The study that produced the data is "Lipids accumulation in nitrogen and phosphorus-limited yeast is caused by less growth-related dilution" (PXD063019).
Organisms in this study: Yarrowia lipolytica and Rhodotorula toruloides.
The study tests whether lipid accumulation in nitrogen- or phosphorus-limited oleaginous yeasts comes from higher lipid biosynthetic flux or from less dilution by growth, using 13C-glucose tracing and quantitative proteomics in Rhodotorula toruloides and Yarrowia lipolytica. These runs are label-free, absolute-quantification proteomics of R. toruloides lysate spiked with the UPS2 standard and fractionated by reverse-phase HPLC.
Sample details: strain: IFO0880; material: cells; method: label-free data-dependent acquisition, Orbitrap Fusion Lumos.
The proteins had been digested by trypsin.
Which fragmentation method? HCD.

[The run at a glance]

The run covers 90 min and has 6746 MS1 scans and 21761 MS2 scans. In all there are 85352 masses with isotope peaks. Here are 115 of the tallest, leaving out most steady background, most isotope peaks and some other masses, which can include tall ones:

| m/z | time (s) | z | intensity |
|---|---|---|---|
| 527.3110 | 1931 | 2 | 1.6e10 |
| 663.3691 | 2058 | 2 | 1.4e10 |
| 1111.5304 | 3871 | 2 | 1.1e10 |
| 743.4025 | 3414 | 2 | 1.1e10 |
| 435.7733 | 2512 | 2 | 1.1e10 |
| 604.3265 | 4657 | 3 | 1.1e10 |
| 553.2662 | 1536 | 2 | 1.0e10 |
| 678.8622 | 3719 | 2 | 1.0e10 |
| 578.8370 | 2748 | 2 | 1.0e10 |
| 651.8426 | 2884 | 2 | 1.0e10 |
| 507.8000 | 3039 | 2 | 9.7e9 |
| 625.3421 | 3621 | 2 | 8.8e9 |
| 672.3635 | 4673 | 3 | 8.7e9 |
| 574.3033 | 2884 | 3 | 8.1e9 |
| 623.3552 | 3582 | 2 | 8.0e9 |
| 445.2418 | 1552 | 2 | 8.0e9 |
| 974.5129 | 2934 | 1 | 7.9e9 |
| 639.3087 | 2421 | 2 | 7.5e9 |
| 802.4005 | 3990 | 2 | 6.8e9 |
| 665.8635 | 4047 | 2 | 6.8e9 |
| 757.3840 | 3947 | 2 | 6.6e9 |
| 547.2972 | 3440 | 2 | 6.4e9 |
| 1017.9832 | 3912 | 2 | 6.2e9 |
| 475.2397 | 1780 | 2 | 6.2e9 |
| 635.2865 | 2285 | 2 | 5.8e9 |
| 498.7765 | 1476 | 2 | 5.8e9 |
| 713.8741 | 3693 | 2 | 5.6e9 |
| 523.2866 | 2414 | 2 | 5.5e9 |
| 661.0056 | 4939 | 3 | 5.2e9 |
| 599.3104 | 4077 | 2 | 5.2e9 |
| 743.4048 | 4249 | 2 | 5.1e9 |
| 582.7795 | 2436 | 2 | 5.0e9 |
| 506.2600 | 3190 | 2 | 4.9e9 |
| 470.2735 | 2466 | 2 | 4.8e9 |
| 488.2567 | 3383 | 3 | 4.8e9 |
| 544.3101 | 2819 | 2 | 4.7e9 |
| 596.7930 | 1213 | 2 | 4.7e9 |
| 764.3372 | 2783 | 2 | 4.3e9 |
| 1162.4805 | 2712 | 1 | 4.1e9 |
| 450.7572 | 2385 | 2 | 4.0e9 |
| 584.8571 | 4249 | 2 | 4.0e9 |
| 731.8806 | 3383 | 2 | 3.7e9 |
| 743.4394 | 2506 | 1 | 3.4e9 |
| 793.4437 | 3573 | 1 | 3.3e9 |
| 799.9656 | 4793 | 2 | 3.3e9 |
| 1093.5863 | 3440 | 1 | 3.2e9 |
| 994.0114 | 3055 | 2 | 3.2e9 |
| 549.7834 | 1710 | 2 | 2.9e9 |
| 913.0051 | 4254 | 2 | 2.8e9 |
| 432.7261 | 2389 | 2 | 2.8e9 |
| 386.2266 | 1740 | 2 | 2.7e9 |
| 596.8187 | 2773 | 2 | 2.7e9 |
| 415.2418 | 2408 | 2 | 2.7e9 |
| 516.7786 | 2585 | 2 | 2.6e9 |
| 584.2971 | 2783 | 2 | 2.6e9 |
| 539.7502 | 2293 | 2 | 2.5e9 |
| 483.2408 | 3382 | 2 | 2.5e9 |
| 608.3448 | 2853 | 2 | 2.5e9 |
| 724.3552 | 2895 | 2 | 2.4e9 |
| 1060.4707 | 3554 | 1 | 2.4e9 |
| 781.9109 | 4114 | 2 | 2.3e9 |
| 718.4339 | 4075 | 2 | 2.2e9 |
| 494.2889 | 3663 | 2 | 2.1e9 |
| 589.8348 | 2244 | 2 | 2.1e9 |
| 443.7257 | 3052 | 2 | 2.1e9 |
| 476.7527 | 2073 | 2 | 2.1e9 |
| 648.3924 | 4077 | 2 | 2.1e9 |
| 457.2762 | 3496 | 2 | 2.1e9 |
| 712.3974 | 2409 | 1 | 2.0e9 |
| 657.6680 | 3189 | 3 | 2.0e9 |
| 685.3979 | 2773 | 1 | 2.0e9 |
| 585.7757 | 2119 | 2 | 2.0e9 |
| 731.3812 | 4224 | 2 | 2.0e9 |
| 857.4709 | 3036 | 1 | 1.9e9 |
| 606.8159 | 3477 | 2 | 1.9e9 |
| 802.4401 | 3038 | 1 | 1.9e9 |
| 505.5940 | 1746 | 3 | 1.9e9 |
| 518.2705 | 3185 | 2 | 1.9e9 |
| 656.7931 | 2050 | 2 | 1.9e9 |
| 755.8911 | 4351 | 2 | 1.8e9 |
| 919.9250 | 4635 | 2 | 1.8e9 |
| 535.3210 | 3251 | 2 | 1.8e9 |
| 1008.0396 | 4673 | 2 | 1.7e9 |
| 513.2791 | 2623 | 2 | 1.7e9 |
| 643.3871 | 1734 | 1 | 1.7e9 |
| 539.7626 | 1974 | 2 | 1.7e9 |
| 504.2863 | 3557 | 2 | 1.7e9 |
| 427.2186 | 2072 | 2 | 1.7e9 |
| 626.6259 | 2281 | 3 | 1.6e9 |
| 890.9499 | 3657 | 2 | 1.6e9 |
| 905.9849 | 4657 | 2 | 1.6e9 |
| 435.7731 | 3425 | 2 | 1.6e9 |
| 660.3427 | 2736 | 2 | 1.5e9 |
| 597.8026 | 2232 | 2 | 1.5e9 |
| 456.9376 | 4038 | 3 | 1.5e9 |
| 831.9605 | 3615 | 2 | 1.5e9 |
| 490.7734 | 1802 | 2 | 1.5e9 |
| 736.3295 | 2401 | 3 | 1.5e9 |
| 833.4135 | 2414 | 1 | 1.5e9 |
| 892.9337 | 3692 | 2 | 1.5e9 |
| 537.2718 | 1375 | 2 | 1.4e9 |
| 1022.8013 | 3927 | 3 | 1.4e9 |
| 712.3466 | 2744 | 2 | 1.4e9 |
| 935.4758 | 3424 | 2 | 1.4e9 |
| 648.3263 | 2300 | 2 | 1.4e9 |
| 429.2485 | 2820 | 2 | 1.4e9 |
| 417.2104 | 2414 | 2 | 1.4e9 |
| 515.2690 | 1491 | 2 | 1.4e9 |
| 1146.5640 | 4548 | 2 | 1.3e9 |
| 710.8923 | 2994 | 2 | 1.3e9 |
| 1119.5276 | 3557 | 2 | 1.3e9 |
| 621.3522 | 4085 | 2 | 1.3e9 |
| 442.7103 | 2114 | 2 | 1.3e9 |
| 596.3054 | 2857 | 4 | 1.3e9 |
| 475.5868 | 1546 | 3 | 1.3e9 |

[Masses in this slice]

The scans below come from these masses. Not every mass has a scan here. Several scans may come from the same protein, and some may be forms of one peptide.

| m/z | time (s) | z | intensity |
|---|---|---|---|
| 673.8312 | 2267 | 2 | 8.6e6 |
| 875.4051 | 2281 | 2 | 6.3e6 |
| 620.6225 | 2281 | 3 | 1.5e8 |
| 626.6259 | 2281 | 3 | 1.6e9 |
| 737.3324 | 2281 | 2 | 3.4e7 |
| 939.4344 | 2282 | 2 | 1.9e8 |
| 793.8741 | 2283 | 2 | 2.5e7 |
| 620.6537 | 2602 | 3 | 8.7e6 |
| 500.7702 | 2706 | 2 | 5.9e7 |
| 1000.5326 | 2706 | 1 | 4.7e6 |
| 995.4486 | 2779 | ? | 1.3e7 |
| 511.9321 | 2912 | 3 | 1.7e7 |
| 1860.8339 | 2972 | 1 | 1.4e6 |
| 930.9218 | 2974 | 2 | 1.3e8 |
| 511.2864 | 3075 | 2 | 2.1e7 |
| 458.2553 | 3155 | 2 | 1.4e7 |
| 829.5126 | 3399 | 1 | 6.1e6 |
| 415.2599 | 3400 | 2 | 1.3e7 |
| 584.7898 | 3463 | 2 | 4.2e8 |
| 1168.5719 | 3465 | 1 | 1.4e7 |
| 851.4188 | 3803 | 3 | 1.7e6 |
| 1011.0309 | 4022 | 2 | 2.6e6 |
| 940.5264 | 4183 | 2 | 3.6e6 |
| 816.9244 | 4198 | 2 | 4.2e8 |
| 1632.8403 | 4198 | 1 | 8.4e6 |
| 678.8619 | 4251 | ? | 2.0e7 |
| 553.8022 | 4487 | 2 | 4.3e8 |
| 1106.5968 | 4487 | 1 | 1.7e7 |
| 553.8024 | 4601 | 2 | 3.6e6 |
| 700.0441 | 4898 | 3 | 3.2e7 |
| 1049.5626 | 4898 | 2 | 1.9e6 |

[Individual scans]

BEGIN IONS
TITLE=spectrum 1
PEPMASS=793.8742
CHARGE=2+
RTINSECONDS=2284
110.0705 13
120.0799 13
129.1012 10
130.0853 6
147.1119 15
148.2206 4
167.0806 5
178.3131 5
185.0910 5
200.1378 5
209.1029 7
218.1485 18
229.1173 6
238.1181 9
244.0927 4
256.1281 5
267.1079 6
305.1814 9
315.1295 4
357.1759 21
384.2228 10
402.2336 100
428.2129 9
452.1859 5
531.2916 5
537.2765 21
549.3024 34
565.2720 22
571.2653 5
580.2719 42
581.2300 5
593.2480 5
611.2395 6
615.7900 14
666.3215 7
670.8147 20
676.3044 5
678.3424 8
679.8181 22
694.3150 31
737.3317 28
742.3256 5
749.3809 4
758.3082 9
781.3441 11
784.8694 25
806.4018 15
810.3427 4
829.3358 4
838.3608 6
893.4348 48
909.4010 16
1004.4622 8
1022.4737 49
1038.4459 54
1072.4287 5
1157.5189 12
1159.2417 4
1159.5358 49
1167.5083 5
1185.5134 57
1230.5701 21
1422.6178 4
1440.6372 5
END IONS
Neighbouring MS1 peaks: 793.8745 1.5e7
ID: IDQAHESGAEFPSAK - secure, 99%
Peak assignments:
110.0705 imm H
120.0799 imm F
129.1012 y1-H2O
130.0853 y1-NH3
147.1119 y1
167.0806 int(PS-H2O)
185.0910 int(PS)
200.1378 y2-H2O
209.1029 int(AH)
218.1485 y2
229.1173 b2
238.1181 int(PSA-H2O)
244.0927 int(DQ)
256.1281 int(PSA)
267.1079 int(HE)
305.1814 y3
315.1295 int(DQA)
357.1759 b3
384.2228 y4-H2O
402.2336 y4
428.2129 b4
452.1859 int(DQAH)
531.2916 y5-H2O
537.2765 a5
549.3024 y5
565.2720 b5
571.2653 y11-H2O++
580.2719 y11++
615.7900 y12++
666.3215 a6
670.8147 y13-H2O++
676.3044 b6-H2O
678.3424 y6
679.8181 y13++
694.3150 b6
737.3317 y14++
749.3809 y7
781.3441 b7
784.8694 precursor-H2O++
806.4018 y8
838.3608 b8
893.4348 y9
909.4010 b9
1004.4622 y10-H2O
1022.4737 y10
1038.4459 b10
1157.5189 a11
1159.5358 y11
1167.5083 b11-H2O
1185.5134 b11
1230.5701 y12
1422.6178 b14-H2O
1440.6372 b14

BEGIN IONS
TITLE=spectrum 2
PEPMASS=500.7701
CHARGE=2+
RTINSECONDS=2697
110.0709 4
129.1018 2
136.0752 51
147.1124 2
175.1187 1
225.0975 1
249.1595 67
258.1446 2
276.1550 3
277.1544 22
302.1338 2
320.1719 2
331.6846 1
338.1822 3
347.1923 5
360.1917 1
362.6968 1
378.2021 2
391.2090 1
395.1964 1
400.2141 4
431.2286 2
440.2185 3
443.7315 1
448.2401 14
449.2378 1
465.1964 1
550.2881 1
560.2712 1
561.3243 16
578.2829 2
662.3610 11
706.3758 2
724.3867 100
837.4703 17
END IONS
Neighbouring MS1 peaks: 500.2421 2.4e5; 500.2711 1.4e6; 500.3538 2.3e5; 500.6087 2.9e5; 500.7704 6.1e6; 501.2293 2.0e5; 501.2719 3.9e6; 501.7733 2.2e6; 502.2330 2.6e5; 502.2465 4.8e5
ID: YLYLTAEK - secure, 99%
Peak assignments:
129.1018 y1-H2O
136.0752 imm Y
147.1124 y1
249.1595 a2
258.1446 y2-H2O
276.1550 y2
277.1544 b2
302.1338 int(TAE)
347.1923 y3
360.1917 int(YLT-H2O)
362.6968 y6++
378.2021 int(YLT)
440.2185 b3
448.2401 y4
449.2378 int(YLTA)
561.3243 y5
706.3758 y6-H2O
724.3867 y6
837.4703 y7

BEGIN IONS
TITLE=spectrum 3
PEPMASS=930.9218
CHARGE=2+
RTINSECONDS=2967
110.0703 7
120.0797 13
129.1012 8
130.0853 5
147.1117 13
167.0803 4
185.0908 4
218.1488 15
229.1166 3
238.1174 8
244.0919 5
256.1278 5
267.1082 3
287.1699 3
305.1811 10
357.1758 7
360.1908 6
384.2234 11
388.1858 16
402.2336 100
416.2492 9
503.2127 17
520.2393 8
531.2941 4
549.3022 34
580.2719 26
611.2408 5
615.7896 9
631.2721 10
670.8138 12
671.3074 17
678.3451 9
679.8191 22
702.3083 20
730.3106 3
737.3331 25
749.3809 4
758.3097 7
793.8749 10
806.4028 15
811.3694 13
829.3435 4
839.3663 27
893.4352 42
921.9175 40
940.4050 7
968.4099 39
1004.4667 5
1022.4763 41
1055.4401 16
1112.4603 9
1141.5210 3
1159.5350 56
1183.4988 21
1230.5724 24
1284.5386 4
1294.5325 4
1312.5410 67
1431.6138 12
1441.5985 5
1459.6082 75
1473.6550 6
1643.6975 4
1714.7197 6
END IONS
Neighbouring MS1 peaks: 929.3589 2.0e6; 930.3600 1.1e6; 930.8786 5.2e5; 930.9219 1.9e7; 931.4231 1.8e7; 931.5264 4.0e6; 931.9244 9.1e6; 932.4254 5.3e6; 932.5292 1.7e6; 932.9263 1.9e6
Compared with scan 1, the neutral mass is about 274.10 Da heavier. The peaks in common include that scan's y9, y10, y11, y11++, y12, y12++, y13++ and y14++. Moved by the same mass: that scan's b2 to 503.2127 (b4 here), b3 to 631.2721 (b5 here), b4 to 702.3083 (b6 here), b5 to 839.3663 (b7 here), b6 to 968.4099 (b8 here).
ID: [Gln->pyro-Glu]-QYIDQAHESGAEFPSAK - secure, 99%
Peak assignments:
110.0703 imm H
120.0797 imm F
129.1012 y1-H2O
130.0853 y1-NH3
147.1117 y1
167.0803 int(PS-H2O)
185.0908 int(PS)
218.1488 y2
229.1166 int(ID)
238.1174 int(PSA-H2O)
244.0919 int(DQ)
256.1278 int(PSA)
267.1082 int(HE)
287.1699 y3-H2O
305.1811 y3
357.1758 int(IDQ)
360.1908 a3
384.2234 y4-H2O
388.1858 b3
402.2336 y4
503.2127 b4
520.2393 int(YIDQ)
531.2941 y5-H2O
549.3022 y5
580.2719 y11++
615.7896 y12++
631.2721 b5
670.8138 y13-H2O++
671.3074 y13-NH3++
678.3451 y6
679.8191 y13++
702.3083 b6
730.3106 b13++
737.3331 y14++
749.3809 y7
793.8749 y15++
806.4028 y8
811.3694 a7
839.3663 b7
893.4352 y9
921.9175 precursor-H2O++
968.4099 b8
1004.4667 y10-H2O
1022.4763 y10
1055.4401 b9
1112.4603 b10
1141.5210 y11-H2O
1159.5350 y11
1183.4988 b11
1230.5724 y12
1284.5386 a12
1294.5325 b12-H2O
1312.5410 b12
1431.6138 a13
1441.5985 b13-H2O
1459.6082 b13
1473.6550 y14
1643.6975 b15
1714.7197 b16

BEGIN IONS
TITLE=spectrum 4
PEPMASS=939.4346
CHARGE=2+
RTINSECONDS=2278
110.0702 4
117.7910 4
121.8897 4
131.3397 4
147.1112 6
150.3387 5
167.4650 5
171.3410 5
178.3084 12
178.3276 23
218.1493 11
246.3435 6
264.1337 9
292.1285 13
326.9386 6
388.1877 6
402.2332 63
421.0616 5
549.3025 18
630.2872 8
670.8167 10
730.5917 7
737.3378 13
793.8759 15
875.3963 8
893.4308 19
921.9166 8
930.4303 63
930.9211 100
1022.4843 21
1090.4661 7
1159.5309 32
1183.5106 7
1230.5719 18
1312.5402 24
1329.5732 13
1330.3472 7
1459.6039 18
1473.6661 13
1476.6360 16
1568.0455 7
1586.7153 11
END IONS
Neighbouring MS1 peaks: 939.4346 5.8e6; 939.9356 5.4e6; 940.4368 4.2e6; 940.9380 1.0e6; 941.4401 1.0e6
Compared with scan 3, this peptide measures about 17.03 Da heavier. Recurring here: scan 3's y5, y9, y10, y11, y12, y14, y14++ and y15++. Shifted by that mass: scan 3's b12 to 1329.5732, b13 to 1476.6360.
ID: QYIDQAHESGAEFPSAK - secure, 99%
Peak assignments:
110.0702 imm H
147.1112 y1
218.1493 y2
264.1337 a2
292.1285 b2
388.1877 b3-NH3
402.2332 y4
549.3025 y5
630.2872 b5-H2O
670.8167 y13-H2O++
737.3378 y14++
793.8759 y15++
875.3963 y16++
893.4308 y9
930.4303 precursor-H2O++
930.9211 precursor-NH3++
1022.4843 y10
1159.5309 y11
1183.5106 b11-NH3
1230.5719 y12
1312.5402 b12-NH3
1329.5732 b12
1459.6039 b13-NH3
1473.6661 y14
1476.6360 b13
1586.7153 y15

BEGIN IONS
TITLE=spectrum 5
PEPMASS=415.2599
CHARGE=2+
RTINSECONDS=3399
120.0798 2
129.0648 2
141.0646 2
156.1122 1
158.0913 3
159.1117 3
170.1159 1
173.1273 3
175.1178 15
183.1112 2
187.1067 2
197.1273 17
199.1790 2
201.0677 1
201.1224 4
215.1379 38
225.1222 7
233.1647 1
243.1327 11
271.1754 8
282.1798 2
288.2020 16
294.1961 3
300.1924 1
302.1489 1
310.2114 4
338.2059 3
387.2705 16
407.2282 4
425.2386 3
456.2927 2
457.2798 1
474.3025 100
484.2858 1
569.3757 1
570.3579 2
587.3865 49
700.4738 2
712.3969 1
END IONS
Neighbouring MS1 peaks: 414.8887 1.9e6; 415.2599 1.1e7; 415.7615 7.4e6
ID: ELISVLR - secure, 99%
Peak assignments:
158.0913 y1-NH3
159.1117 int(SV-CO)
173.1273 int(IS-CO)
175.1178 y1
183.1112 int(IS-H2O)
187.1067 int(SV)
201.1224 int(IS)
215.1379 a2
225.1222 b2-H2O
243.1327 b2
271.1754 y2-NH3
282.1798 int(ISV-H2O)
288.2020 y2
294.1961 y5++
300.1924 int(ISV)
338.2059 b3-H2O
387.2705 y3
425.2386 b4-H2O
456.2927 y4-H2O
457.2798 y4-NH3
474.3025 y4
569.3757 y5-H2O
570.3579 y5-NH3
587.3865 y5
700.4738 y6

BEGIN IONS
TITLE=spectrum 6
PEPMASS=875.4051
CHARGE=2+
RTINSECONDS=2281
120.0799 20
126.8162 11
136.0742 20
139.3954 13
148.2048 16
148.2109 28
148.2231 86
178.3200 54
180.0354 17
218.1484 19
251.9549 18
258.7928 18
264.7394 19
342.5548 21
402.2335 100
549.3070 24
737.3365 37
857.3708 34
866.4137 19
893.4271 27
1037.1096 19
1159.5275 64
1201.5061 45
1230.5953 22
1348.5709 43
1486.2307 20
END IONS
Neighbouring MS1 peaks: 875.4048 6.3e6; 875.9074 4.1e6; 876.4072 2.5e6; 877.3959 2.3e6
Compared with scan 4, this peptide measures about 128.06 Da lighter. The peaks in common include that scan's y2, y4, y5, y9, y11 and y14++. Shifted by that mass: that scan's b12 to 1201.5061 (b11 here), b13 to 1348.5709 (b12 here).
ID: YIDQAHESGAEFPSAK - probable, 90%
Peak assignments:
120.0799 imm F
136.0742 imm Y
218.1484 y2
402.2335 y4
549.3070 y5
737.3365 y14++
857.3708 b7
866.4137 precursor-H2O++
893.4271 y9
1159.5275 y11
1201.5061 b11
1348.5709 b12

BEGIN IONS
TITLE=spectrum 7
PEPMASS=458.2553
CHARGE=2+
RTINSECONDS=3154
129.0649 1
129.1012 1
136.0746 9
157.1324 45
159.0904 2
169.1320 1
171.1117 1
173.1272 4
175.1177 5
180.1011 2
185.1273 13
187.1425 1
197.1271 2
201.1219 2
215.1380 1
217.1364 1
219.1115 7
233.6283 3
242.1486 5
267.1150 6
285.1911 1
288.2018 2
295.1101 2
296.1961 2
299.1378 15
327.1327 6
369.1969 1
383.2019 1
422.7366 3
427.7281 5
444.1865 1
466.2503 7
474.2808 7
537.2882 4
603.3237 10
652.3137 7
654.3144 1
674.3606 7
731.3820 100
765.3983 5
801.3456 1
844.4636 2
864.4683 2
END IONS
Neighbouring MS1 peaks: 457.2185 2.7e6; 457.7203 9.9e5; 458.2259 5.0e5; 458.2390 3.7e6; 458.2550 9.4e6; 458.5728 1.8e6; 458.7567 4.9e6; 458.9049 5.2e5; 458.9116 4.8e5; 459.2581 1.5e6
ID: ALGAEWIR - secure, 99%
Peak assignments:
129.0649 int(GA)
157.1324 a2
159.0904 imm W
171.1117 int(LG)
175.1177 y1
185.1273 b2
242.1486 b3
288.2018 y2
422.7366 y7++
444.1865 int(GAEW)
474.2808 y3
603.3237 y4
674.3606 y5
731.3820 y6
844.4636 y7

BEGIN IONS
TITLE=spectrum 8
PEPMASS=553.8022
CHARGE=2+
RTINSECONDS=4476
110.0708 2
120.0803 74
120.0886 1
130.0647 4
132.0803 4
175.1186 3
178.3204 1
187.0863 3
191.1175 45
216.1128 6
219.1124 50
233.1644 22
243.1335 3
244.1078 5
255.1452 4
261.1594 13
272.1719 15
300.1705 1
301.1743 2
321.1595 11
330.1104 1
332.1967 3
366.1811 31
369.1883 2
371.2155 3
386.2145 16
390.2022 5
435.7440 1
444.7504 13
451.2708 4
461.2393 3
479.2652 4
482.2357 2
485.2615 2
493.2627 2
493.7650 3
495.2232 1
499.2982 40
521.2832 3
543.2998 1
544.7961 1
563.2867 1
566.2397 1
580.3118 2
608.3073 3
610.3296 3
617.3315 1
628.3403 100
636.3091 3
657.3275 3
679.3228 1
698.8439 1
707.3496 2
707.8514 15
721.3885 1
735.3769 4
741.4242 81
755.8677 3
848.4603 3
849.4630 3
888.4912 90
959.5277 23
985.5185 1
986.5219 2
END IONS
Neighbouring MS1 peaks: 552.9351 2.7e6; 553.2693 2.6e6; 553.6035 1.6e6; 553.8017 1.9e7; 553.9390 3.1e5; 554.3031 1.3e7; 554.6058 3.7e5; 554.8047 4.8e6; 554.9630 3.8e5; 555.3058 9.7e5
ID: FAFLELNPR - secure, 99%
Peak assignments:
120.0803 imm F
175.1186 y1
191.1175 a2
219.1124 b2
233.1644 int(FL-CO)
243.1335 int(LE)
255.1452 y2-NH3
261.1594 int(FL)
272.1719 y2
332.1967 int(AFL)
366.1811 b3
369.1883 y3-NH3
371.2155 y6++
386.2145 y3
390.2022 int(FLE)
435.7440 y7-H2O++
444.7504 y7++
451.2708 a4
461.2393 int(AFLE)
479.2652 b4
499.2982 y4
544.7961 precursor-H2O++
580.3118 a5
608.3073 b5
610.3296 y5-H2O
628.3403 y5
721.3885 b6
741.4242 y6
888.4912 y7
959.5277 y8

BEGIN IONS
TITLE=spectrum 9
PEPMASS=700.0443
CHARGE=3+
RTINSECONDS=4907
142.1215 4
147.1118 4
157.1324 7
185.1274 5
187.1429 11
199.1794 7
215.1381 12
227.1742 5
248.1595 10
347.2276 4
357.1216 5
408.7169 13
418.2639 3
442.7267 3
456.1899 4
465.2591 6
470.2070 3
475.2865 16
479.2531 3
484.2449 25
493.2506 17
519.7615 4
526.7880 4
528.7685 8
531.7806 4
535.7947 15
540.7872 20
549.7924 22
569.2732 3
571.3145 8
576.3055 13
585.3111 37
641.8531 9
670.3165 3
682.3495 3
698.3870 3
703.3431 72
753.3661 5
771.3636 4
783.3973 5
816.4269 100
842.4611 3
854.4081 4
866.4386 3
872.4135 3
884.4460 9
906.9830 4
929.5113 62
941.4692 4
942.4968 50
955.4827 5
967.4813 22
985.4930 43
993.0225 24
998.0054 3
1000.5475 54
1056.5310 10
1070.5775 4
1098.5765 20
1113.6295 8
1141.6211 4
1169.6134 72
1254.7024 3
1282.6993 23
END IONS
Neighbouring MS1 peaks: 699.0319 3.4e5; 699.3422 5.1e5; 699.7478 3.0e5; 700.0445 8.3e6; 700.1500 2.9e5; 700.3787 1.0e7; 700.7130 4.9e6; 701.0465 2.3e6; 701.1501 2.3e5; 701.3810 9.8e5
ID: LTAERPDTTLAIIC[Nethylmaleimide]GAVTK - secure, 99%
Peak assignments:
147.1118 y1
157.1324 int(LA-CO)
185.1274 int(LA)
187.1429 a2
199.1794 int(II-CO)
215.1381 b2
227.1742 int(II)
248.1595 y2
347.2276 y3
357.1216 int(C[Nethylmaleimide]GA)
408.7169 y7++
418.2639 y4
442.7267 b8++
456.1899 int(C[Nethylmaleimide]GAV)
465.2591 y8++
470.2070 int(IC[Nethylmaleimide]GA)
475.2865 y5
484.2449 b9-H2O++
493.2506 b9++
540.7872 b10-H2O++
549.7924 b10++
571.3145 b5
576.3055 b11-H2O++
585.3111 b11++
641.8531 b12++
703.3431 y6
783.3973 b7
816.4269 y7
842.4611 y15++
866.4386 b8-H2O
884.4460 b8
906.9830 y16++
929.5113 y8
942.4968 y17++
967.4813 b9-H2O
985.4930 b9
993.0225 y18++
1000.5475 y9
1070.5775 a10
1098.5765 b10
1113.6295 y10
1141.6211 a11
1169.6134 b11
1254.7024 a12
1282.6993 b12

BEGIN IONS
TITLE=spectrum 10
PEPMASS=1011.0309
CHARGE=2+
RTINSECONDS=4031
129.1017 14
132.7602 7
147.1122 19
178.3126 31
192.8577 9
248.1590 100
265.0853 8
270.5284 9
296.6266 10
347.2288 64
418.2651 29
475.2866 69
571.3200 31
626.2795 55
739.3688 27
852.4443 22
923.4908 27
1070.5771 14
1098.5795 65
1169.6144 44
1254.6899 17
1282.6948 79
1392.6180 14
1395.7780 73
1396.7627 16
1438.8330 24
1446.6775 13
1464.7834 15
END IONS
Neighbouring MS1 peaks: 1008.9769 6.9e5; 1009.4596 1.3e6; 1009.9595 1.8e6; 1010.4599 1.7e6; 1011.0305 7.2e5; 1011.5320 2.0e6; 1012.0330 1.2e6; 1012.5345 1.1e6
Compared with scan 9, the neutral mass is about 77.06 Da lighter. Recurring here: scan 9's b10, b11, b12, y1, y2, y3, y4 and y5. Shifted by that mass: that scan's y6 to 626.2795, y7 to 739.3688, y8 to 852.4443, y9 to 923.4908.
ID: LTAERPDTTLAIIC[Trioxidation]GAVTK - probable, 90%
Peak assignments:
129.1017 y1-H2O
147.1122 y1
248.1590 y2
265.0853 int(IC[Trioxidation])
347.2288 y3
418.2651 y4
475.2866 y5
571.3200 b5
626.2795 y6
739.3688 y7
852.4443 y8
923.4908 y9
1070.5771 a10
1098.5795 b10
1169.6144 b11
1282.6948 b12
1395.7780 b13

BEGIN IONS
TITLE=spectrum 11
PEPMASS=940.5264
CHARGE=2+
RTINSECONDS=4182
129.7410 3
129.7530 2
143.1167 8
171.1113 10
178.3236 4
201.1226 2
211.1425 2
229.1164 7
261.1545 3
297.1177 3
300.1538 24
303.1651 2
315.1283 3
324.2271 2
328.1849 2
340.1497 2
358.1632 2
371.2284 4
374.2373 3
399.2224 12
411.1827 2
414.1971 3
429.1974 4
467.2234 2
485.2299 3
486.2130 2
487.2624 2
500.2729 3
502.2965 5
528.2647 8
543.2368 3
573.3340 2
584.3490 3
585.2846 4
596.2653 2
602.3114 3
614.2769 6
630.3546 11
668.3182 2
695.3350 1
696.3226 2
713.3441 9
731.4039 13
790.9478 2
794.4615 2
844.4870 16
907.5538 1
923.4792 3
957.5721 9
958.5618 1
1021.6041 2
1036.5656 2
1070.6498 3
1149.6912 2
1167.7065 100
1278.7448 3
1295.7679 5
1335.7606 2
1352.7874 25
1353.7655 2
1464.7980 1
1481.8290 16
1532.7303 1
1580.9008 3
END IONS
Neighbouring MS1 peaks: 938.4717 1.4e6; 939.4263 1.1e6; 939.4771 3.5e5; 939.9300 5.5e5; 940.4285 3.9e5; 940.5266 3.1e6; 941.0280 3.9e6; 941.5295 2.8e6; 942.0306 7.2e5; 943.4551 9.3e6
ID: AVQ[Deamidated]VEGQPIILTGAGALNK - secure, 99%
Peak assignments:
143.1167 a2
171.1113 b2
201.1226 int(VQ[Deamidated]-CO)
211.1425 int(PI)
229.1164 int(VQ[Deamidated])
261.1545 y2
297.1177 int(EGQ-H2O)
300.1538 b3
315.1283 int(EGQ)
324.2271 int(PII)
328.1849 int(VQ[Deamidated]V)
371.2284 a4
374.2373 y3
399.2224 b4
414.1971 int(VEGQ)
500.2729 a5
502.2965 y5
528.2647 b5
573.3340 y6
584.3490 y12++
585.2846 b6
630.3546 y7
695.3350 b7-H2O
696.3226 b7-NH3
713.3441 b7
731.4039 y8
790.9478 y16++
844.4870 y9
923.4792 b9
957.5721 y10
1036.5656 b10
1070.6498 y11
1149.6912 y12-H2O
1167.7065 y12
1278.7448 y13-NH3
1295.7679 y13
1335.7606 y14-NH3
1352.7874 y14
1464.7980 y15-NH3
1481.8290 y15
1580.9008 y16

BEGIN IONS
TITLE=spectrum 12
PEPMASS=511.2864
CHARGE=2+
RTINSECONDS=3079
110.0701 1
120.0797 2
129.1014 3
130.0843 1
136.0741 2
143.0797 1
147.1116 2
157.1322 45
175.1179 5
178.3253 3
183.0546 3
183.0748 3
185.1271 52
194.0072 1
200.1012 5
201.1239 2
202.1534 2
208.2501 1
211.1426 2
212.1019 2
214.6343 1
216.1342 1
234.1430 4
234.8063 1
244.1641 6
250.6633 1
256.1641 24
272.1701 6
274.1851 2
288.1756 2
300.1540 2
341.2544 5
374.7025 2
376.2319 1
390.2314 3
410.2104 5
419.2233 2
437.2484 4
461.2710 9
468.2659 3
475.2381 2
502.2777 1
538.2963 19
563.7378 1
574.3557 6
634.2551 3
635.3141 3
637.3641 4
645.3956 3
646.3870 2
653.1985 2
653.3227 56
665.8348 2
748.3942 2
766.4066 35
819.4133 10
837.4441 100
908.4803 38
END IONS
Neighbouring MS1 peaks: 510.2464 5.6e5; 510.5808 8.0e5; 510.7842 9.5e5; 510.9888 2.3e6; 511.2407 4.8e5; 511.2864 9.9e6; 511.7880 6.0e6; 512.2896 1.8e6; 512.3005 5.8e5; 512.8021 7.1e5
ID: LAALDTYVR - secure, 99%
Peak assignments:
136.0741 imm Y
143.0797 int(AA)
157.1322 a2
175.1179 y1
185.1271 b2
256.1641 b3
274.1851 y2
300.1540 int(ALD)
374.7025 y6-H2O++
419.2233 y7++
437.2484 y3
502.2777 precursor-H2O++
538.2963 y4
635.3141 y5-H2O
653.3227 y5
766.4066 y6
837.4441 y7
908.4803 y8

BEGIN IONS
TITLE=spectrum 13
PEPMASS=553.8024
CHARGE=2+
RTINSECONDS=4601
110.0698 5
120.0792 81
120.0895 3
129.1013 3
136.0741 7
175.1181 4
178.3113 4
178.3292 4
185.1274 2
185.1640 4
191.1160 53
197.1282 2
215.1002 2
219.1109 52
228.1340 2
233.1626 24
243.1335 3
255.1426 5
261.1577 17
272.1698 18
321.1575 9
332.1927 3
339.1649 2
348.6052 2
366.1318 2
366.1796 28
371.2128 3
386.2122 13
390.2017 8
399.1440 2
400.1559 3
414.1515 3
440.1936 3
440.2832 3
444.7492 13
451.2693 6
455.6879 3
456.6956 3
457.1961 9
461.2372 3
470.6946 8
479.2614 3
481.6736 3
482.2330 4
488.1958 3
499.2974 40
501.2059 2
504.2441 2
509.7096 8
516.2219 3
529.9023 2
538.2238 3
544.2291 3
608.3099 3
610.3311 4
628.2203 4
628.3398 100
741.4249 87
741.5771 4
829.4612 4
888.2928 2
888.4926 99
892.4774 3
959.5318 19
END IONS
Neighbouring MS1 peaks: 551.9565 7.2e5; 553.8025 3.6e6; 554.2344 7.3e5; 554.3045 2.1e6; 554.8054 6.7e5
Same precursor as scan 8, but 2 min later. Recurring here: that scan's y3, y4, y5, y6, y6++, y7, y7++ and y8.
ID: FAFLELNPR - secure, 99%
Peak assignments:
120.0792 imm F
175.1181 y1
191.1160 a2
219.1109 b2
228.1340 int(LN)
233.1626 int(FL-CO)
243.1335 int(LE)
255.1426 y2-NH3
261.1577 int(FL)
272.1698 y2
332.1927 int(AFL)
366.1796 b3
371.2128 y6++
386.2122 y3
390.2017 int(FLE)
444.7492 y7++
451.2693 a4
461.2372 int(AFLE)
479.2614 b4
499.2974 y4
608.3099 b5
610.3311 y5-H2O
628.3398 y5
741.4249 y6
888.4926 y7
959.5318 y8

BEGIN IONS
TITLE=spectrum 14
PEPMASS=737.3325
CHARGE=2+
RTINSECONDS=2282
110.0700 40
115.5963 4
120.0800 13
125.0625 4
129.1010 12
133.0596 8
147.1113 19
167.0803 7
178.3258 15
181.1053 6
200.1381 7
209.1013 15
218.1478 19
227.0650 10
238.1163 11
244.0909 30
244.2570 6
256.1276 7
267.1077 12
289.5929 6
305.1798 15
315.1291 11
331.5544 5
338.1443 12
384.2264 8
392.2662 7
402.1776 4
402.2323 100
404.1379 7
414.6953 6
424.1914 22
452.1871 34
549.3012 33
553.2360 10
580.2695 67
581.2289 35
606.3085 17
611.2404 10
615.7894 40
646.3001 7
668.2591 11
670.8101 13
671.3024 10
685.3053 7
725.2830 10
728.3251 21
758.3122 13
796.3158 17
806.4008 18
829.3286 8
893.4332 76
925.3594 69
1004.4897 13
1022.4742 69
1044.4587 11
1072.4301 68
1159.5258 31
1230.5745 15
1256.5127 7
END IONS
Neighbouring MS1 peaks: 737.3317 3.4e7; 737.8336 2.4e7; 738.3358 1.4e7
Compared with scan 1, this peptide measures about 113.08 Da lighter. The two peak together, so the shorter may have broken off the longer in the ion source. The peaks in common include scan 1's y5, y8, y9, y10, y11, y11++, y12 and y12++. Moved by the same mass: scan 1's b3 to 244.0909 (b2 here), b4 to 315.1291 (b3 here), b5 to 452.1871 (b4 here), b6 to 581.2289 (b5 here), b7 to 668.2591 (b6 here).
ID: DQAHESGAEFPSAK - secure, 99%
Peak assignments:
110.0700 imm H
120.0800 imm F
129.1010 y1-H2O
147.1113 y1
200.1381 y2-H2O
209.1013 int(AH)
218.1478 y2
227.0650 b2-NH3
238.1163 int(PSA-H2O)
244.0909 b2
256.1276 int(PSA)
267.1077 int(HE)
305.1798 y3
315.1291 b3
338.1443 int(AHE)
384.2264 y4-H2O
402.2323 y4
424.1914 a4
452.1871 b4
549.3012 y5
553.2360 a5
580.2695 y11++
581.2289 b5
615.7894 y12++
668.2591 b6
670.8101 y13-H2O++
671.3024 y13-NH3++
725.2830 b7
728.3251 precursor-H2O++
796.3158 b8
806.4008 y8
893.4332 y9
925.3594 b9
1022.4742 y10
1072.4301 b10
1159.5258 y11
1230.5745 y12
1256.5127 b12

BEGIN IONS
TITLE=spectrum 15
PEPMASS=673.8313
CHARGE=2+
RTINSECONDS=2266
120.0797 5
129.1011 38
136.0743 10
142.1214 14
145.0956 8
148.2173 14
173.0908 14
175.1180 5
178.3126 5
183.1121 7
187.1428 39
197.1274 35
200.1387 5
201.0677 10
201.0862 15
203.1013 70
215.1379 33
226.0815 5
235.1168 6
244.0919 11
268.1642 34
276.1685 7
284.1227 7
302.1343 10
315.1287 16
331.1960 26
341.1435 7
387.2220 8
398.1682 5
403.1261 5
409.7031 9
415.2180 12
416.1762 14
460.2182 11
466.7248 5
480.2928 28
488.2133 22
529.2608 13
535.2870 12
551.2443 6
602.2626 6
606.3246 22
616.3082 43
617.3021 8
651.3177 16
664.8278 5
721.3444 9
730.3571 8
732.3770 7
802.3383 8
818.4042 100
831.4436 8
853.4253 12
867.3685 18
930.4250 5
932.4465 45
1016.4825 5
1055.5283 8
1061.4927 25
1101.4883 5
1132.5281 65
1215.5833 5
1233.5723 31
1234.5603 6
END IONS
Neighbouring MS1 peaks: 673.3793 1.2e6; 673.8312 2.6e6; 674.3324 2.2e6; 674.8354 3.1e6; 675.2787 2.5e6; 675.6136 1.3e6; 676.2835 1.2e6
ID: ITAENPDAGFKPS - secure, 99%
Peak assignments:
120.0797 imm F
145.0956 int(TA-CO)
173.0908 int(TA)
187.1428 a2
197.1274 b2-H2O
201.0862 int(AE)
203.1013 y2
215.1379 b2
226.0815 int(EN-H2O)
244.0919 int(EN)
268.1642 b3-H2O
276.1685 int(FK)
284.1227 int(PDA)
302.1343 int(TAE)
315.1287 int(AEN)
331.1960 y3
341.1435 int(ENP)
387.2220 a4
398.1682 int(NPDA)
409.7031 y8++
415.2180 b4
416.1762 int(TAEN)
466.7248 y9++
488.2133 int(PDAGF)
529.2608 b5
535.2870 y5
606.3246 y6
616.3082 int(PDAGFK)
617.3021 y12++
664.8278 precursor-H2O++
721.3444 y7
818.4042 y8
932.4465 y9
1016.4825 b10
1061.4927 y10
1132.5281 y11
1215.5833 y12-H2O
1233.5723 y12

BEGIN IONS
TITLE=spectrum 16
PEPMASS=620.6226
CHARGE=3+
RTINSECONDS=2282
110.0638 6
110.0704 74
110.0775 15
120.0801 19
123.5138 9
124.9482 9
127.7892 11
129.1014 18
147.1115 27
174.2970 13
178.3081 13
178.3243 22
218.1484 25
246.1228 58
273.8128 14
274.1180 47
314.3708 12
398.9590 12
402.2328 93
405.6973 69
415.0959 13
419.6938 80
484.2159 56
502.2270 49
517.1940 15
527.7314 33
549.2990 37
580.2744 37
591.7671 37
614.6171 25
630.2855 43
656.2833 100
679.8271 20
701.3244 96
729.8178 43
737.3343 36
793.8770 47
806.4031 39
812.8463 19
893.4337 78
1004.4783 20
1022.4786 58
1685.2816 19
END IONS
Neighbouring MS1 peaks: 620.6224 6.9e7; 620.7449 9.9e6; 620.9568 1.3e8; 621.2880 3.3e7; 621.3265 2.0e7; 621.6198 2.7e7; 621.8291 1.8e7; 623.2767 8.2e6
ID: no reliable match

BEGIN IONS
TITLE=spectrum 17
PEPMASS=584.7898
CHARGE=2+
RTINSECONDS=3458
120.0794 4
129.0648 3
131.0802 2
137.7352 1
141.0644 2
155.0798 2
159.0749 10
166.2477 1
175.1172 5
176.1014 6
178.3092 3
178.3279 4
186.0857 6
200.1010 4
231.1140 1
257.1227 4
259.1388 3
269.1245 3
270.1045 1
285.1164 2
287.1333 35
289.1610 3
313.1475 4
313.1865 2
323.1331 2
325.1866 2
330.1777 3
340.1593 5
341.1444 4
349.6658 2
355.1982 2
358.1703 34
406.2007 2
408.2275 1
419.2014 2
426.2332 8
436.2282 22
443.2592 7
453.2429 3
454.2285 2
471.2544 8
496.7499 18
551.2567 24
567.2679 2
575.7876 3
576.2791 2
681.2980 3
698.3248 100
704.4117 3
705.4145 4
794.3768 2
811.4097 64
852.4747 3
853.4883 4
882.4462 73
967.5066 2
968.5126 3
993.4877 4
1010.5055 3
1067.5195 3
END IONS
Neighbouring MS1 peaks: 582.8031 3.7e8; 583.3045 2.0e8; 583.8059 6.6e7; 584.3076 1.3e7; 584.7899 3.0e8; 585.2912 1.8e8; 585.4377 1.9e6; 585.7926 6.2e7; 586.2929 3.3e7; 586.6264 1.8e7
ID: TGQAIFDFNR - secure, 99%
Peak assignments:
120.0794 imm F
131.0802 a2
141.0644 b2-H2O
159.0749 b2
175.1172 y1
186.0857 int(GQ)
200.1010 int(QA)
257.1227 int(GQA)
259.1388 a3
269.1245 b3-H2O
270.1045 b3-NH3
287.1333 b3
289.1610 y2
313.1865 int(QAI)
330.1777 a4
340.1593 b4-H2O
341.1444 b4-NH3
349.6658 y5++
358.1703 b4
406.2007 y6++
419.2014 y3-NH3
436.2282 y3
443.2592 a5
453.2429 b5-H2O
454.2285 b5-NH3
471.2544 b5
496.7499 y8-H2O++
551.2567 y4
575.7876 precursor-H2O++
576.2791 precursor-NH3++
681.2980 y5-NH3
698.3248 y5
794.3768 y6-NH3
811.4097 y6
882.4462 y7
993.4877 y8-NH3
1010.5055 y8
1067.5195 y9

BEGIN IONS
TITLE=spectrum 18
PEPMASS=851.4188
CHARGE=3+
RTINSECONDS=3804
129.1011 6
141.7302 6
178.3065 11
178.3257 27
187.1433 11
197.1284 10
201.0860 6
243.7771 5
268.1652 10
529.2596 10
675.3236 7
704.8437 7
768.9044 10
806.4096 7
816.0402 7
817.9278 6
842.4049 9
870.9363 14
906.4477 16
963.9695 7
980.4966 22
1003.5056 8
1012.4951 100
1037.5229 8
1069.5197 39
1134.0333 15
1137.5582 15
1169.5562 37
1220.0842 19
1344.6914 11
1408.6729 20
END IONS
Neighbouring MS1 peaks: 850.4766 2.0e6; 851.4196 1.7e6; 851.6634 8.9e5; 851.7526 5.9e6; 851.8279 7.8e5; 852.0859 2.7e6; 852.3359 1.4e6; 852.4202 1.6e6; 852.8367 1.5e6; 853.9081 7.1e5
Relative to scan 15, this peptide measures about 1205.59 Da heavier. Shared peaks include scan 15's b5. Shifted by that mass, divided by the ion's charge: scan 15's y2 to 1408.6729 (y12 here), y8++ to 1012.4951 (y18++ here), y9++ to 1069.5197 (y19++ here), y12++ to 1220.0842 (y22++ here).
ID: ITAENPDAGFKPSM[Oxidation]GTLQELNFR - secure, 99%
Peak assignments:
187.1433 a2
197.1284 b2-H2O
201.0860 int(AE)
268.1652 b3-H2O
529.2596 b5
704.8437 y12++
768.9044 y13++
806.4096 y6
870.9363 y15++
906.4477 y16++
963.9695 y17++
980.4966 y18-CH4SO++
1003.5056 y8-NH3
1012.4951 y18++
1037.5229 y19-CH4SO++
1069.5197 y19++
1134.0333 y20++
1137.5582 y21-CH4SO++
1169.5562 y21++
1220.0842 y22++
1344.6914 y12-CH4SO
1408.6729 y12

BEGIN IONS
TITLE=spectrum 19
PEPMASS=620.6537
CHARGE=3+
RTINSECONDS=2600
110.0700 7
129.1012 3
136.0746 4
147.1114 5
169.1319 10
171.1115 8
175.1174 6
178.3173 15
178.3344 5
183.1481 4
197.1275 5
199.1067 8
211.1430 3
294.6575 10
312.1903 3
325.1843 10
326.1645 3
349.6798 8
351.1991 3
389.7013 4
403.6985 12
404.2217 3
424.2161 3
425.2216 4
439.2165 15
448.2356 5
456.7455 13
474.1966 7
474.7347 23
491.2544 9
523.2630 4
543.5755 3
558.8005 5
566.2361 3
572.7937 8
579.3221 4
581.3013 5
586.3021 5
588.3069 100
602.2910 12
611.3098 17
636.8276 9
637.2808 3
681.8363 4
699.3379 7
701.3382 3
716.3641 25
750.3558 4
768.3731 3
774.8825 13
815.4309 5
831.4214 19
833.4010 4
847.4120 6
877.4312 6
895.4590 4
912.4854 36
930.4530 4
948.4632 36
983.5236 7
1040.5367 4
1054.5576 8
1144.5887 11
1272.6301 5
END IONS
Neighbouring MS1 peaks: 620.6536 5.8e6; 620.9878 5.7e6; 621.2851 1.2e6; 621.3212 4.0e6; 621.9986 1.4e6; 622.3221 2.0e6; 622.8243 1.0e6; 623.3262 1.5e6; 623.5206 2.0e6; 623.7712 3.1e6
ID: TPLWNGHAAPVQPSGATR - secure, 99%
Peak assignments:
110.0700 imm H
169.1319 int(PV-CO)
171.1115 a2
175.1174 y1
183.1481 int(PL-CO)
197.1275 int(PV)
199.1067 b2
211.1430 int(PL)
294.6575 y6++
312.1903 b3
325.1843 int(PVQ)
349.6798 y7-H2O++
403.6985 b7++
404.2217 y4
439.2165 b8++
448.2356 y9-NH3++
456.7455 y9++
474.7347 b9++
491.2544 y5
523.2630 b10++
572.7937 b11++
588.3069 y6
636.8276 b12++
681.8363 y14++
699.3379 y7-NH3
716.3641 y7
774.8825 y15++
815.4309 y8
831.4214 y16++
877.4312 b8
895.4590 y9-NH3
912.4854 y9
930.4530 b9-H2O
948.4632 b9
983.5236 y10
1054.5576 y11
1144.5887 b11
1272.6301 b12

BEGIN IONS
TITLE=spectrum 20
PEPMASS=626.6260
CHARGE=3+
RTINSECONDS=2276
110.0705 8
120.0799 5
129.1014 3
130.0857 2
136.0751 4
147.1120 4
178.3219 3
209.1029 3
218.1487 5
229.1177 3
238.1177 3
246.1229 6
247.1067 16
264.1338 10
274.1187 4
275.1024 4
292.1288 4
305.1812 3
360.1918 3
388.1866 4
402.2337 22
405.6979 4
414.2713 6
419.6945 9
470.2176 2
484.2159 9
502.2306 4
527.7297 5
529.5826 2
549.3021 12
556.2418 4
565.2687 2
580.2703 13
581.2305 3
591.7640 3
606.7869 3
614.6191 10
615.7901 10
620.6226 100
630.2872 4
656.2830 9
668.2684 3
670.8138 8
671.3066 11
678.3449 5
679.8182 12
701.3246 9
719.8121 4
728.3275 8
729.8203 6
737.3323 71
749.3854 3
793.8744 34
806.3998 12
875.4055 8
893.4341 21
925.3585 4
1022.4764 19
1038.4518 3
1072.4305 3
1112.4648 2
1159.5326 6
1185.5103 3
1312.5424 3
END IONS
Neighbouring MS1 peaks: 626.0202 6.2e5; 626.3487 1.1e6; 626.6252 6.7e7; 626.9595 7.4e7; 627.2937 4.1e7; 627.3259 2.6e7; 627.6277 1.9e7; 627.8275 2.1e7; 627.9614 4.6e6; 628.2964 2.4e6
The same neutral mass as scan 4, at another charge and at about the same time. Shared peaks include that scan's y4, y5, y9, y10, y11, y14++, y15++ and y16++.
ID: QYIDQAHESGAEFPSAK - secure, 99%
Peak assignments:
110.0705 imm H
120.0799 imm F
129.1014 y1-H2O
130.0857 y1-NH3
136.0751 imm Y
147.1120 y1
209.1029 int(AH)
218.1487 y2
229.1177 int(ID)
264.1338 a2
274.1187 b2-H2O
275.1024 b2-NH3
292.1288 b2
305.1812 y3
388.1866 b3-NH3
402.2337 y4
419.6945 b7-H2O++
484.2159 b8-H2O++
502.2306 b4-H2O
527.7297 b9-H2O++
529.5826 y15+++
549.3021 y5
556.2418 b10-H2O++
580.2703 y11++
591.7640 b11-H2O++
606.7869 y12-H2O++
615.7901 y12++
620.6226 precursor-H2O+++
630.2872 b5-H2O
656.2830 b12-H2O++
670.8138 y13-H2O++
671.3066 y13-NH3++
678.3449 y6
679.8182 y13++
701.3246 b6-H2O
728.3275 y14-H2O++
729.8203 b13-H2O++
737.3323 y14++
749.3854 y7
793.8744 y15++
806.3998 y8
875.4055 y16++
893.4341 y9
1022.4764 y10
1112.4648 b10-NH3
1159.5326 y11
1312.5424 b12-NH3

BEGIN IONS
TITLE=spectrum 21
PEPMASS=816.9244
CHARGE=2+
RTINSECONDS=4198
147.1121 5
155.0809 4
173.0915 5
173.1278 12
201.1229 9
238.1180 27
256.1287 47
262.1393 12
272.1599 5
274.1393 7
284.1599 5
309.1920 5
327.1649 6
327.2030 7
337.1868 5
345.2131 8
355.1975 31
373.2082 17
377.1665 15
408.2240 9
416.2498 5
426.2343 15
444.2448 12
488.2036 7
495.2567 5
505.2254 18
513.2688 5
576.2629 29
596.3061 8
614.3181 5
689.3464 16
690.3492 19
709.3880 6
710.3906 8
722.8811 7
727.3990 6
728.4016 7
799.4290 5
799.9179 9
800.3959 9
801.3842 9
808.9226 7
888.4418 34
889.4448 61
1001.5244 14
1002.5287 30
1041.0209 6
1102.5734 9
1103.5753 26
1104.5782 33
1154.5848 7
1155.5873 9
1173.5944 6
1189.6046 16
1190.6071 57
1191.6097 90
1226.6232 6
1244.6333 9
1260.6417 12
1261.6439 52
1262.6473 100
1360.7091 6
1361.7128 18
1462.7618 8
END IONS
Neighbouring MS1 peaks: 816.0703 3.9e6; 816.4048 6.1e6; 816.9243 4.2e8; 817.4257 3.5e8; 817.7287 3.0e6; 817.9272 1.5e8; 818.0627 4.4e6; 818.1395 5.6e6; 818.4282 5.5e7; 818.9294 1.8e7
ID: ATTVASTLAQLAQDDK - secure, 99%
Peak assignments:
147.1121 y1
155.0809 b2-H2O
173.0915 b2
256.1287 b3-H2O
262.1393 y2
272.1599 int(TVA)
274.1393 b3
345.2131 a4
355.1975 b4-H2O
373.2082 b4
377.1665 y3
416.2498 a5
426.2343 b5-H2O
444.2448 b5
488.2036 y4-NH3
505.2254 y4
513.2688 b6-H2O
576.2629 y5
614.3181 b7-H2O
689.3464 y6
727.3990 b8-H2O
888.4418 y8
1001.5244 y9
1102.5734 y10
1189.6046 y11
1260.6417 y12

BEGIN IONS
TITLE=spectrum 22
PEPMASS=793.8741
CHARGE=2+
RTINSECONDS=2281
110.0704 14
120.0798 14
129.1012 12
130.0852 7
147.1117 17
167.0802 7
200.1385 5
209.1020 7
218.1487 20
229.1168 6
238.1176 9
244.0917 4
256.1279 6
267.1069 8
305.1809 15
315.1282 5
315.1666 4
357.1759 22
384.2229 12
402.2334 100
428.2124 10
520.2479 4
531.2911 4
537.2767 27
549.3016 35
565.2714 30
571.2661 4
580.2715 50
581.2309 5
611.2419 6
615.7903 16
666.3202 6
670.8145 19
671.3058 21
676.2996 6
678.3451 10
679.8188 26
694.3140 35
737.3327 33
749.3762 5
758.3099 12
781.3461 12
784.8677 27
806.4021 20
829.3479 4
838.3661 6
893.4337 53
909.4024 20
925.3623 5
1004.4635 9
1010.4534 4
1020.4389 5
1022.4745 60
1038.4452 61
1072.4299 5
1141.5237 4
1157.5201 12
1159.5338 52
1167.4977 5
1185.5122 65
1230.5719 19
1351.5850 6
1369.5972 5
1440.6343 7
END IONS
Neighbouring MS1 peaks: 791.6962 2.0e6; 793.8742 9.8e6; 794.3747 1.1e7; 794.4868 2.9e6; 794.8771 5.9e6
Same precursor as scan 1 and at about the same time. The peaks in common include that scan's y9, y10, y11, y11++, y12, y12++, y13++ and y14++.
ID: IDQAHESGAEFPSAK - secure, 99%
Peak assignments:
110.0704 imm H
120.0798 imm F
129.1012 y1-H2O
130.0852 y1-NH3
147.1117 y1
200.1385 y2-H2O
209.1020 int(AH)
218.1487 y2
229.1168 b2
238.1176 int(PSA-H2O)
244.0917 int(DQ)
256.1279 int(PSA)
267.1069 int(HE)
305.1809 y3
315.1282 int(DQA)
357.1759 b3
384.2229 y4-H2O
402.2334 y4
428.2124 b4
531.2911 y5-H2O
537.2767 a5
549.3016 y5
565.2714 b5
571.2661 y11-H2O++
580.2715 y11++
615.7903 y12++
666.3202 a6
670.8145 y13-H2O++
671.3058 y13-NH3++
676.2996 b6-H2O
678.3451 y6
679.8188 y13++
694.3140 b6
737.3327 y14++
749.3762 y7
781.3461 b7
784.8677 precursor-H2O++
806.4021 y8
838.3661 b8
893.4337 y9
909.4024 b9
1004.4635 y10-H2O
1010.4534 a10
1020.4389 b10-H2O
1022.4745 y10
1038.4452 b10
1141.5237 y11-H2O
1157.5201 a11
1159.5338 y11
1167.4977 b11-H2O
1185.5122 b11
1230.5719 y12
1351.5850 b13-H2O
1369.5972 b13
1440.6343 b14

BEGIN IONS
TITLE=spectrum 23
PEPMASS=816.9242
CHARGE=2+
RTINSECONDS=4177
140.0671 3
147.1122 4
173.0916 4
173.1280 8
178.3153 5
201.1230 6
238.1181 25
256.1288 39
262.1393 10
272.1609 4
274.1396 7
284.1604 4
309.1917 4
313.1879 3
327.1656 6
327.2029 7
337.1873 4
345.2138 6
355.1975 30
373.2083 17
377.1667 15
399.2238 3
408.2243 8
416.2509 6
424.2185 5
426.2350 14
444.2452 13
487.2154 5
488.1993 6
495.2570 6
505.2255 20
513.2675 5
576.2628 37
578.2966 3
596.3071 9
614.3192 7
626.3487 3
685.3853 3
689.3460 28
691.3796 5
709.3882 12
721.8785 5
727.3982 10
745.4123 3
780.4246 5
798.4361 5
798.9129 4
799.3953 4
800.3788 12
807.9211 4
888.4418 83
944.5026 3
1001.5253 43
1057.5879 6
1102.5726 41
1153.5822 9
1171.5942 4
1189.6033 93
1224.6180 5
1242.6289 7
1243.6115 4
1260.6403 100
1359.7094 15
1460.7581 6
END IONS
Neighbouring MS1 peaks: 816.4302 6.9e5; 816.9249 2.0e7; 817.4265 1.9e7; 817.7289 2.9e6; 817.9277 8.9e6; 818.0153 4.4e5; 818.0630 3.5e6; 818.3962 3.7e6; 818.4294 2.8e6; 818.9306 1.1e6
Same precursor as scan 21 and at about the same time. The peaks in common include scan 21's y4, y5, y6, y8, y9, y10, y11 and y12.
ID: ATTVASTLAQLAQDDK - secure, 99%
Peak assignments:
147.1122 y1
173.0916 b2
173.1280 int(TV-CO)
201.1230 int(TV)
256.1288 b3-H2O
262.1393 y2
272.1609 int(TVA)
274.1396 b3
313.1879 int(LAQ)
345.2138 a4
355.1975 b4-H2O
373.2083 b4
377.1667 y3
416.2509 a5
426.2350 b5-H2O
444.2452 b5
487.2154 y4-H2O
488.1993 y4-NH3
505.2255 y4
513.2675 b6-H2O
576.2628 y5
614.3192 b7-H2O
689.3460 y6
721.8785 y14-H2O++
727.3982 b8-H2O
745.4123 b8
798.4361 b9-H2O
799.3953 y7-H2O
800.3788 y7-NH3
807.9211 precursor-H2O++
888.4418 y8
944.5026 b10
1001.5253 y9
1057.5879 b11
1102.5726 y10
1171.5942 y11-H2O
1189.6033 y11
1242.6289 y12-H2O
1243.6115 y12-NH3
1260.6403 y12
1359.7094 y13
1460.7581 y14

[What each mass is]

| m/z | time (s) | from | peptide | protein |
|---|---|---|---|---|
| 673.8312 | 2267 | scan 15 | ITAENPDAGFKPS | Acetyl-CoA carboxylase (A0A0K3C6V6) |
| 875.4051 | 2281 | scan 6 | YIDQAHESGAEFPSAK | Acetyl-CoA carboxylase (A0A0K3C6V6) |
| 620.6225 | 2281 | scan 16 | no label | - |
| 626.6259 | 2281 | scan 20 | QYIDQAHESGAEFPSAK | Acetyl-CoA carboxylase (A0A0K3C6V6) |
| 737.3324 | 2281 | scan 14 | DQAHESGAEFPSAK | Acetyl-CoA carboxylase (A0A0K3C6V6) |
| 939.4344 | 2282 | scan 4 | QYIDQAHESGAEFPSAK | Acetyl-CoA carboxylase (A0A0K3C6V6) |
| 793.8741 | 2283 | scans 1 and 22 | IDQAHESGAEFPSAK | Acetyl-CoA carboxylase (A0A0K3C6V6) |
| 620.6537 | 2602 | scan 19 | TPLWNGHAAPVQPSGATR | histidine kinase (A0A0K3CB90) |
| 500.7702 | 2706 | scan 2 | YLYLTAEK | Acetyl-CoA carboxylase (A0A0K3C6V6) |
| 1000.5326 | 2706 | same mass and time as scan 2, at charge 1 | YLYLTAEK | Acetyl-CoA carboxylase (A0A0K3C6V6) |
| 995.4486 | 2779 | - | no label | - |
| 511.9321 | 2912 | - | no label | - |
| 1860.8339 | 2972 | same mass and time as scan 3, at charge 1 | [Gln->pyro-Glu]-QYIDQAHESGAEFPSAK | Acetyl-CoA carboxylase (A0A0K3C6V6) |
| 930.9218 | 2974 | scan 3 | [Gln->pyro-Glu]-QYIDQAHESGAEFPSAK | Acetyl-CoA carboxylase (A0A0K3C6V6) |
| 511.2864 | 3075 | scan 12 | LAALDTYVR | Acetyl-CoA carboxylase (A0A0K3C6V6) |
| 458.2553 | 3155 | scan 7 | ALGAEWIR | histidine kinase (A0A0K3CB90) |
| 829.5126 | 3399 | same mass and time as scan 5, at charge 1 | ELISVLR | Acetyl-CoA carboxylase (A0A0K3C6V6) |
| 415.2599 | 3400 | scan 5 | ELISVLR | Acetyl-CoA carboxylase (A0A0K3C6V6) |
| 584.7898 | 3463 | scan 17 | TGQAIFDFNR | Acetyl-CoA carboxylase (A0A0K3C6V6) |
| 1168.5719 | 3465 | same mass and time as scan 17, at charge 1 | TGQAIFDFNR | Acetyl-CoA carboxylase (A0A0K3C6V6) |
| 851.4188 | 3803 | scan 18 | ITAENPDAGFKPSM[Oxidation]GTLQELNFR | Acetyl-CoA carboxylase (A0A0K3C6V6) |
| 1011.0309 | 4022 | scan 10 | LTAERPDTTLAIIC[Trioxidation]GAVTK | Acetyl-CoA carboxylase (A0A0K3C6V6) |
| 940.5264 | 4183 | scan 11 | AVQ[Deamidated]VEGQPIILTGAGALNK | Acetyl-CoA carboxylase (A0A0K3C6V6) |
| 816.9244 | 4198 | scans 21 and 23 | ATTVASTLAQLAQDDK | Acetyl-CoA carboxylase (A0A0K3C6V6) |
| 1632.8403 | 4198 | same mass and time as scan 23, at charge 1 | ATTVASTLAQLAQDDK | Acetyl-CoA carboxylase (A0A0K3C6V6) |
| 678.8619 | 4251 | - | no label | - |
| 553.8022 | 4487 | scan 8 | FAFLELNPR | Acetyl-CoA carboxylase (A0A0K3C6V6) |
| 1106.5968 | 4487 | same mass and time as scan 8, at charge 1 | FAFLELNPR | Acetyl-CoA carboxylase (A0A0K3C6V6) |
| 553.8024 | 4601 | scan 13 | FAFLELNPR | Acetyl-CoA carboxylase (A0A0K3C6V6) |
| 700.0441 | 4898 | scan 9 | LTAERPDTTLAIIC[Nethylmaleimide]GAVTK | Acetyl-CoA carboxylase (A0A0K3C6V6) |
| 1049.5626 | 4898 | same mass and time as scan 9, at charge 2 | LTAERPDTTLAIIC[Nethylmaleimide]GAVTK | Acetyl-CoA carboxylase (A0A0K3C6V6) |

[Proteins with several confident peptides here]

- Scans 1, 2, 3, 4, 5, 6, 8, 9, 10, 11, 12, 13, 14, 15, 17, 18, 20, 21, 22 and 23: 14 peptides of Acetyl-CoA carboxylase (FGENESH: predicted gene_1.238, A0A0K3C6V6). These scans cover residues 375-383, 459-481, 570-588, 828-834, 864-880, 1094-1102, 1656-1663, 1746-1764, 1934-1943 and 2193-2208 of its 2233 residues.
- Scans 7 and 19: 2 peptides of histidine kinase (FGENESH: predicted gene_3.209, A0A0K3CB90). These scans cover residues 59-76 and 1714-1721 of its 2057 residues.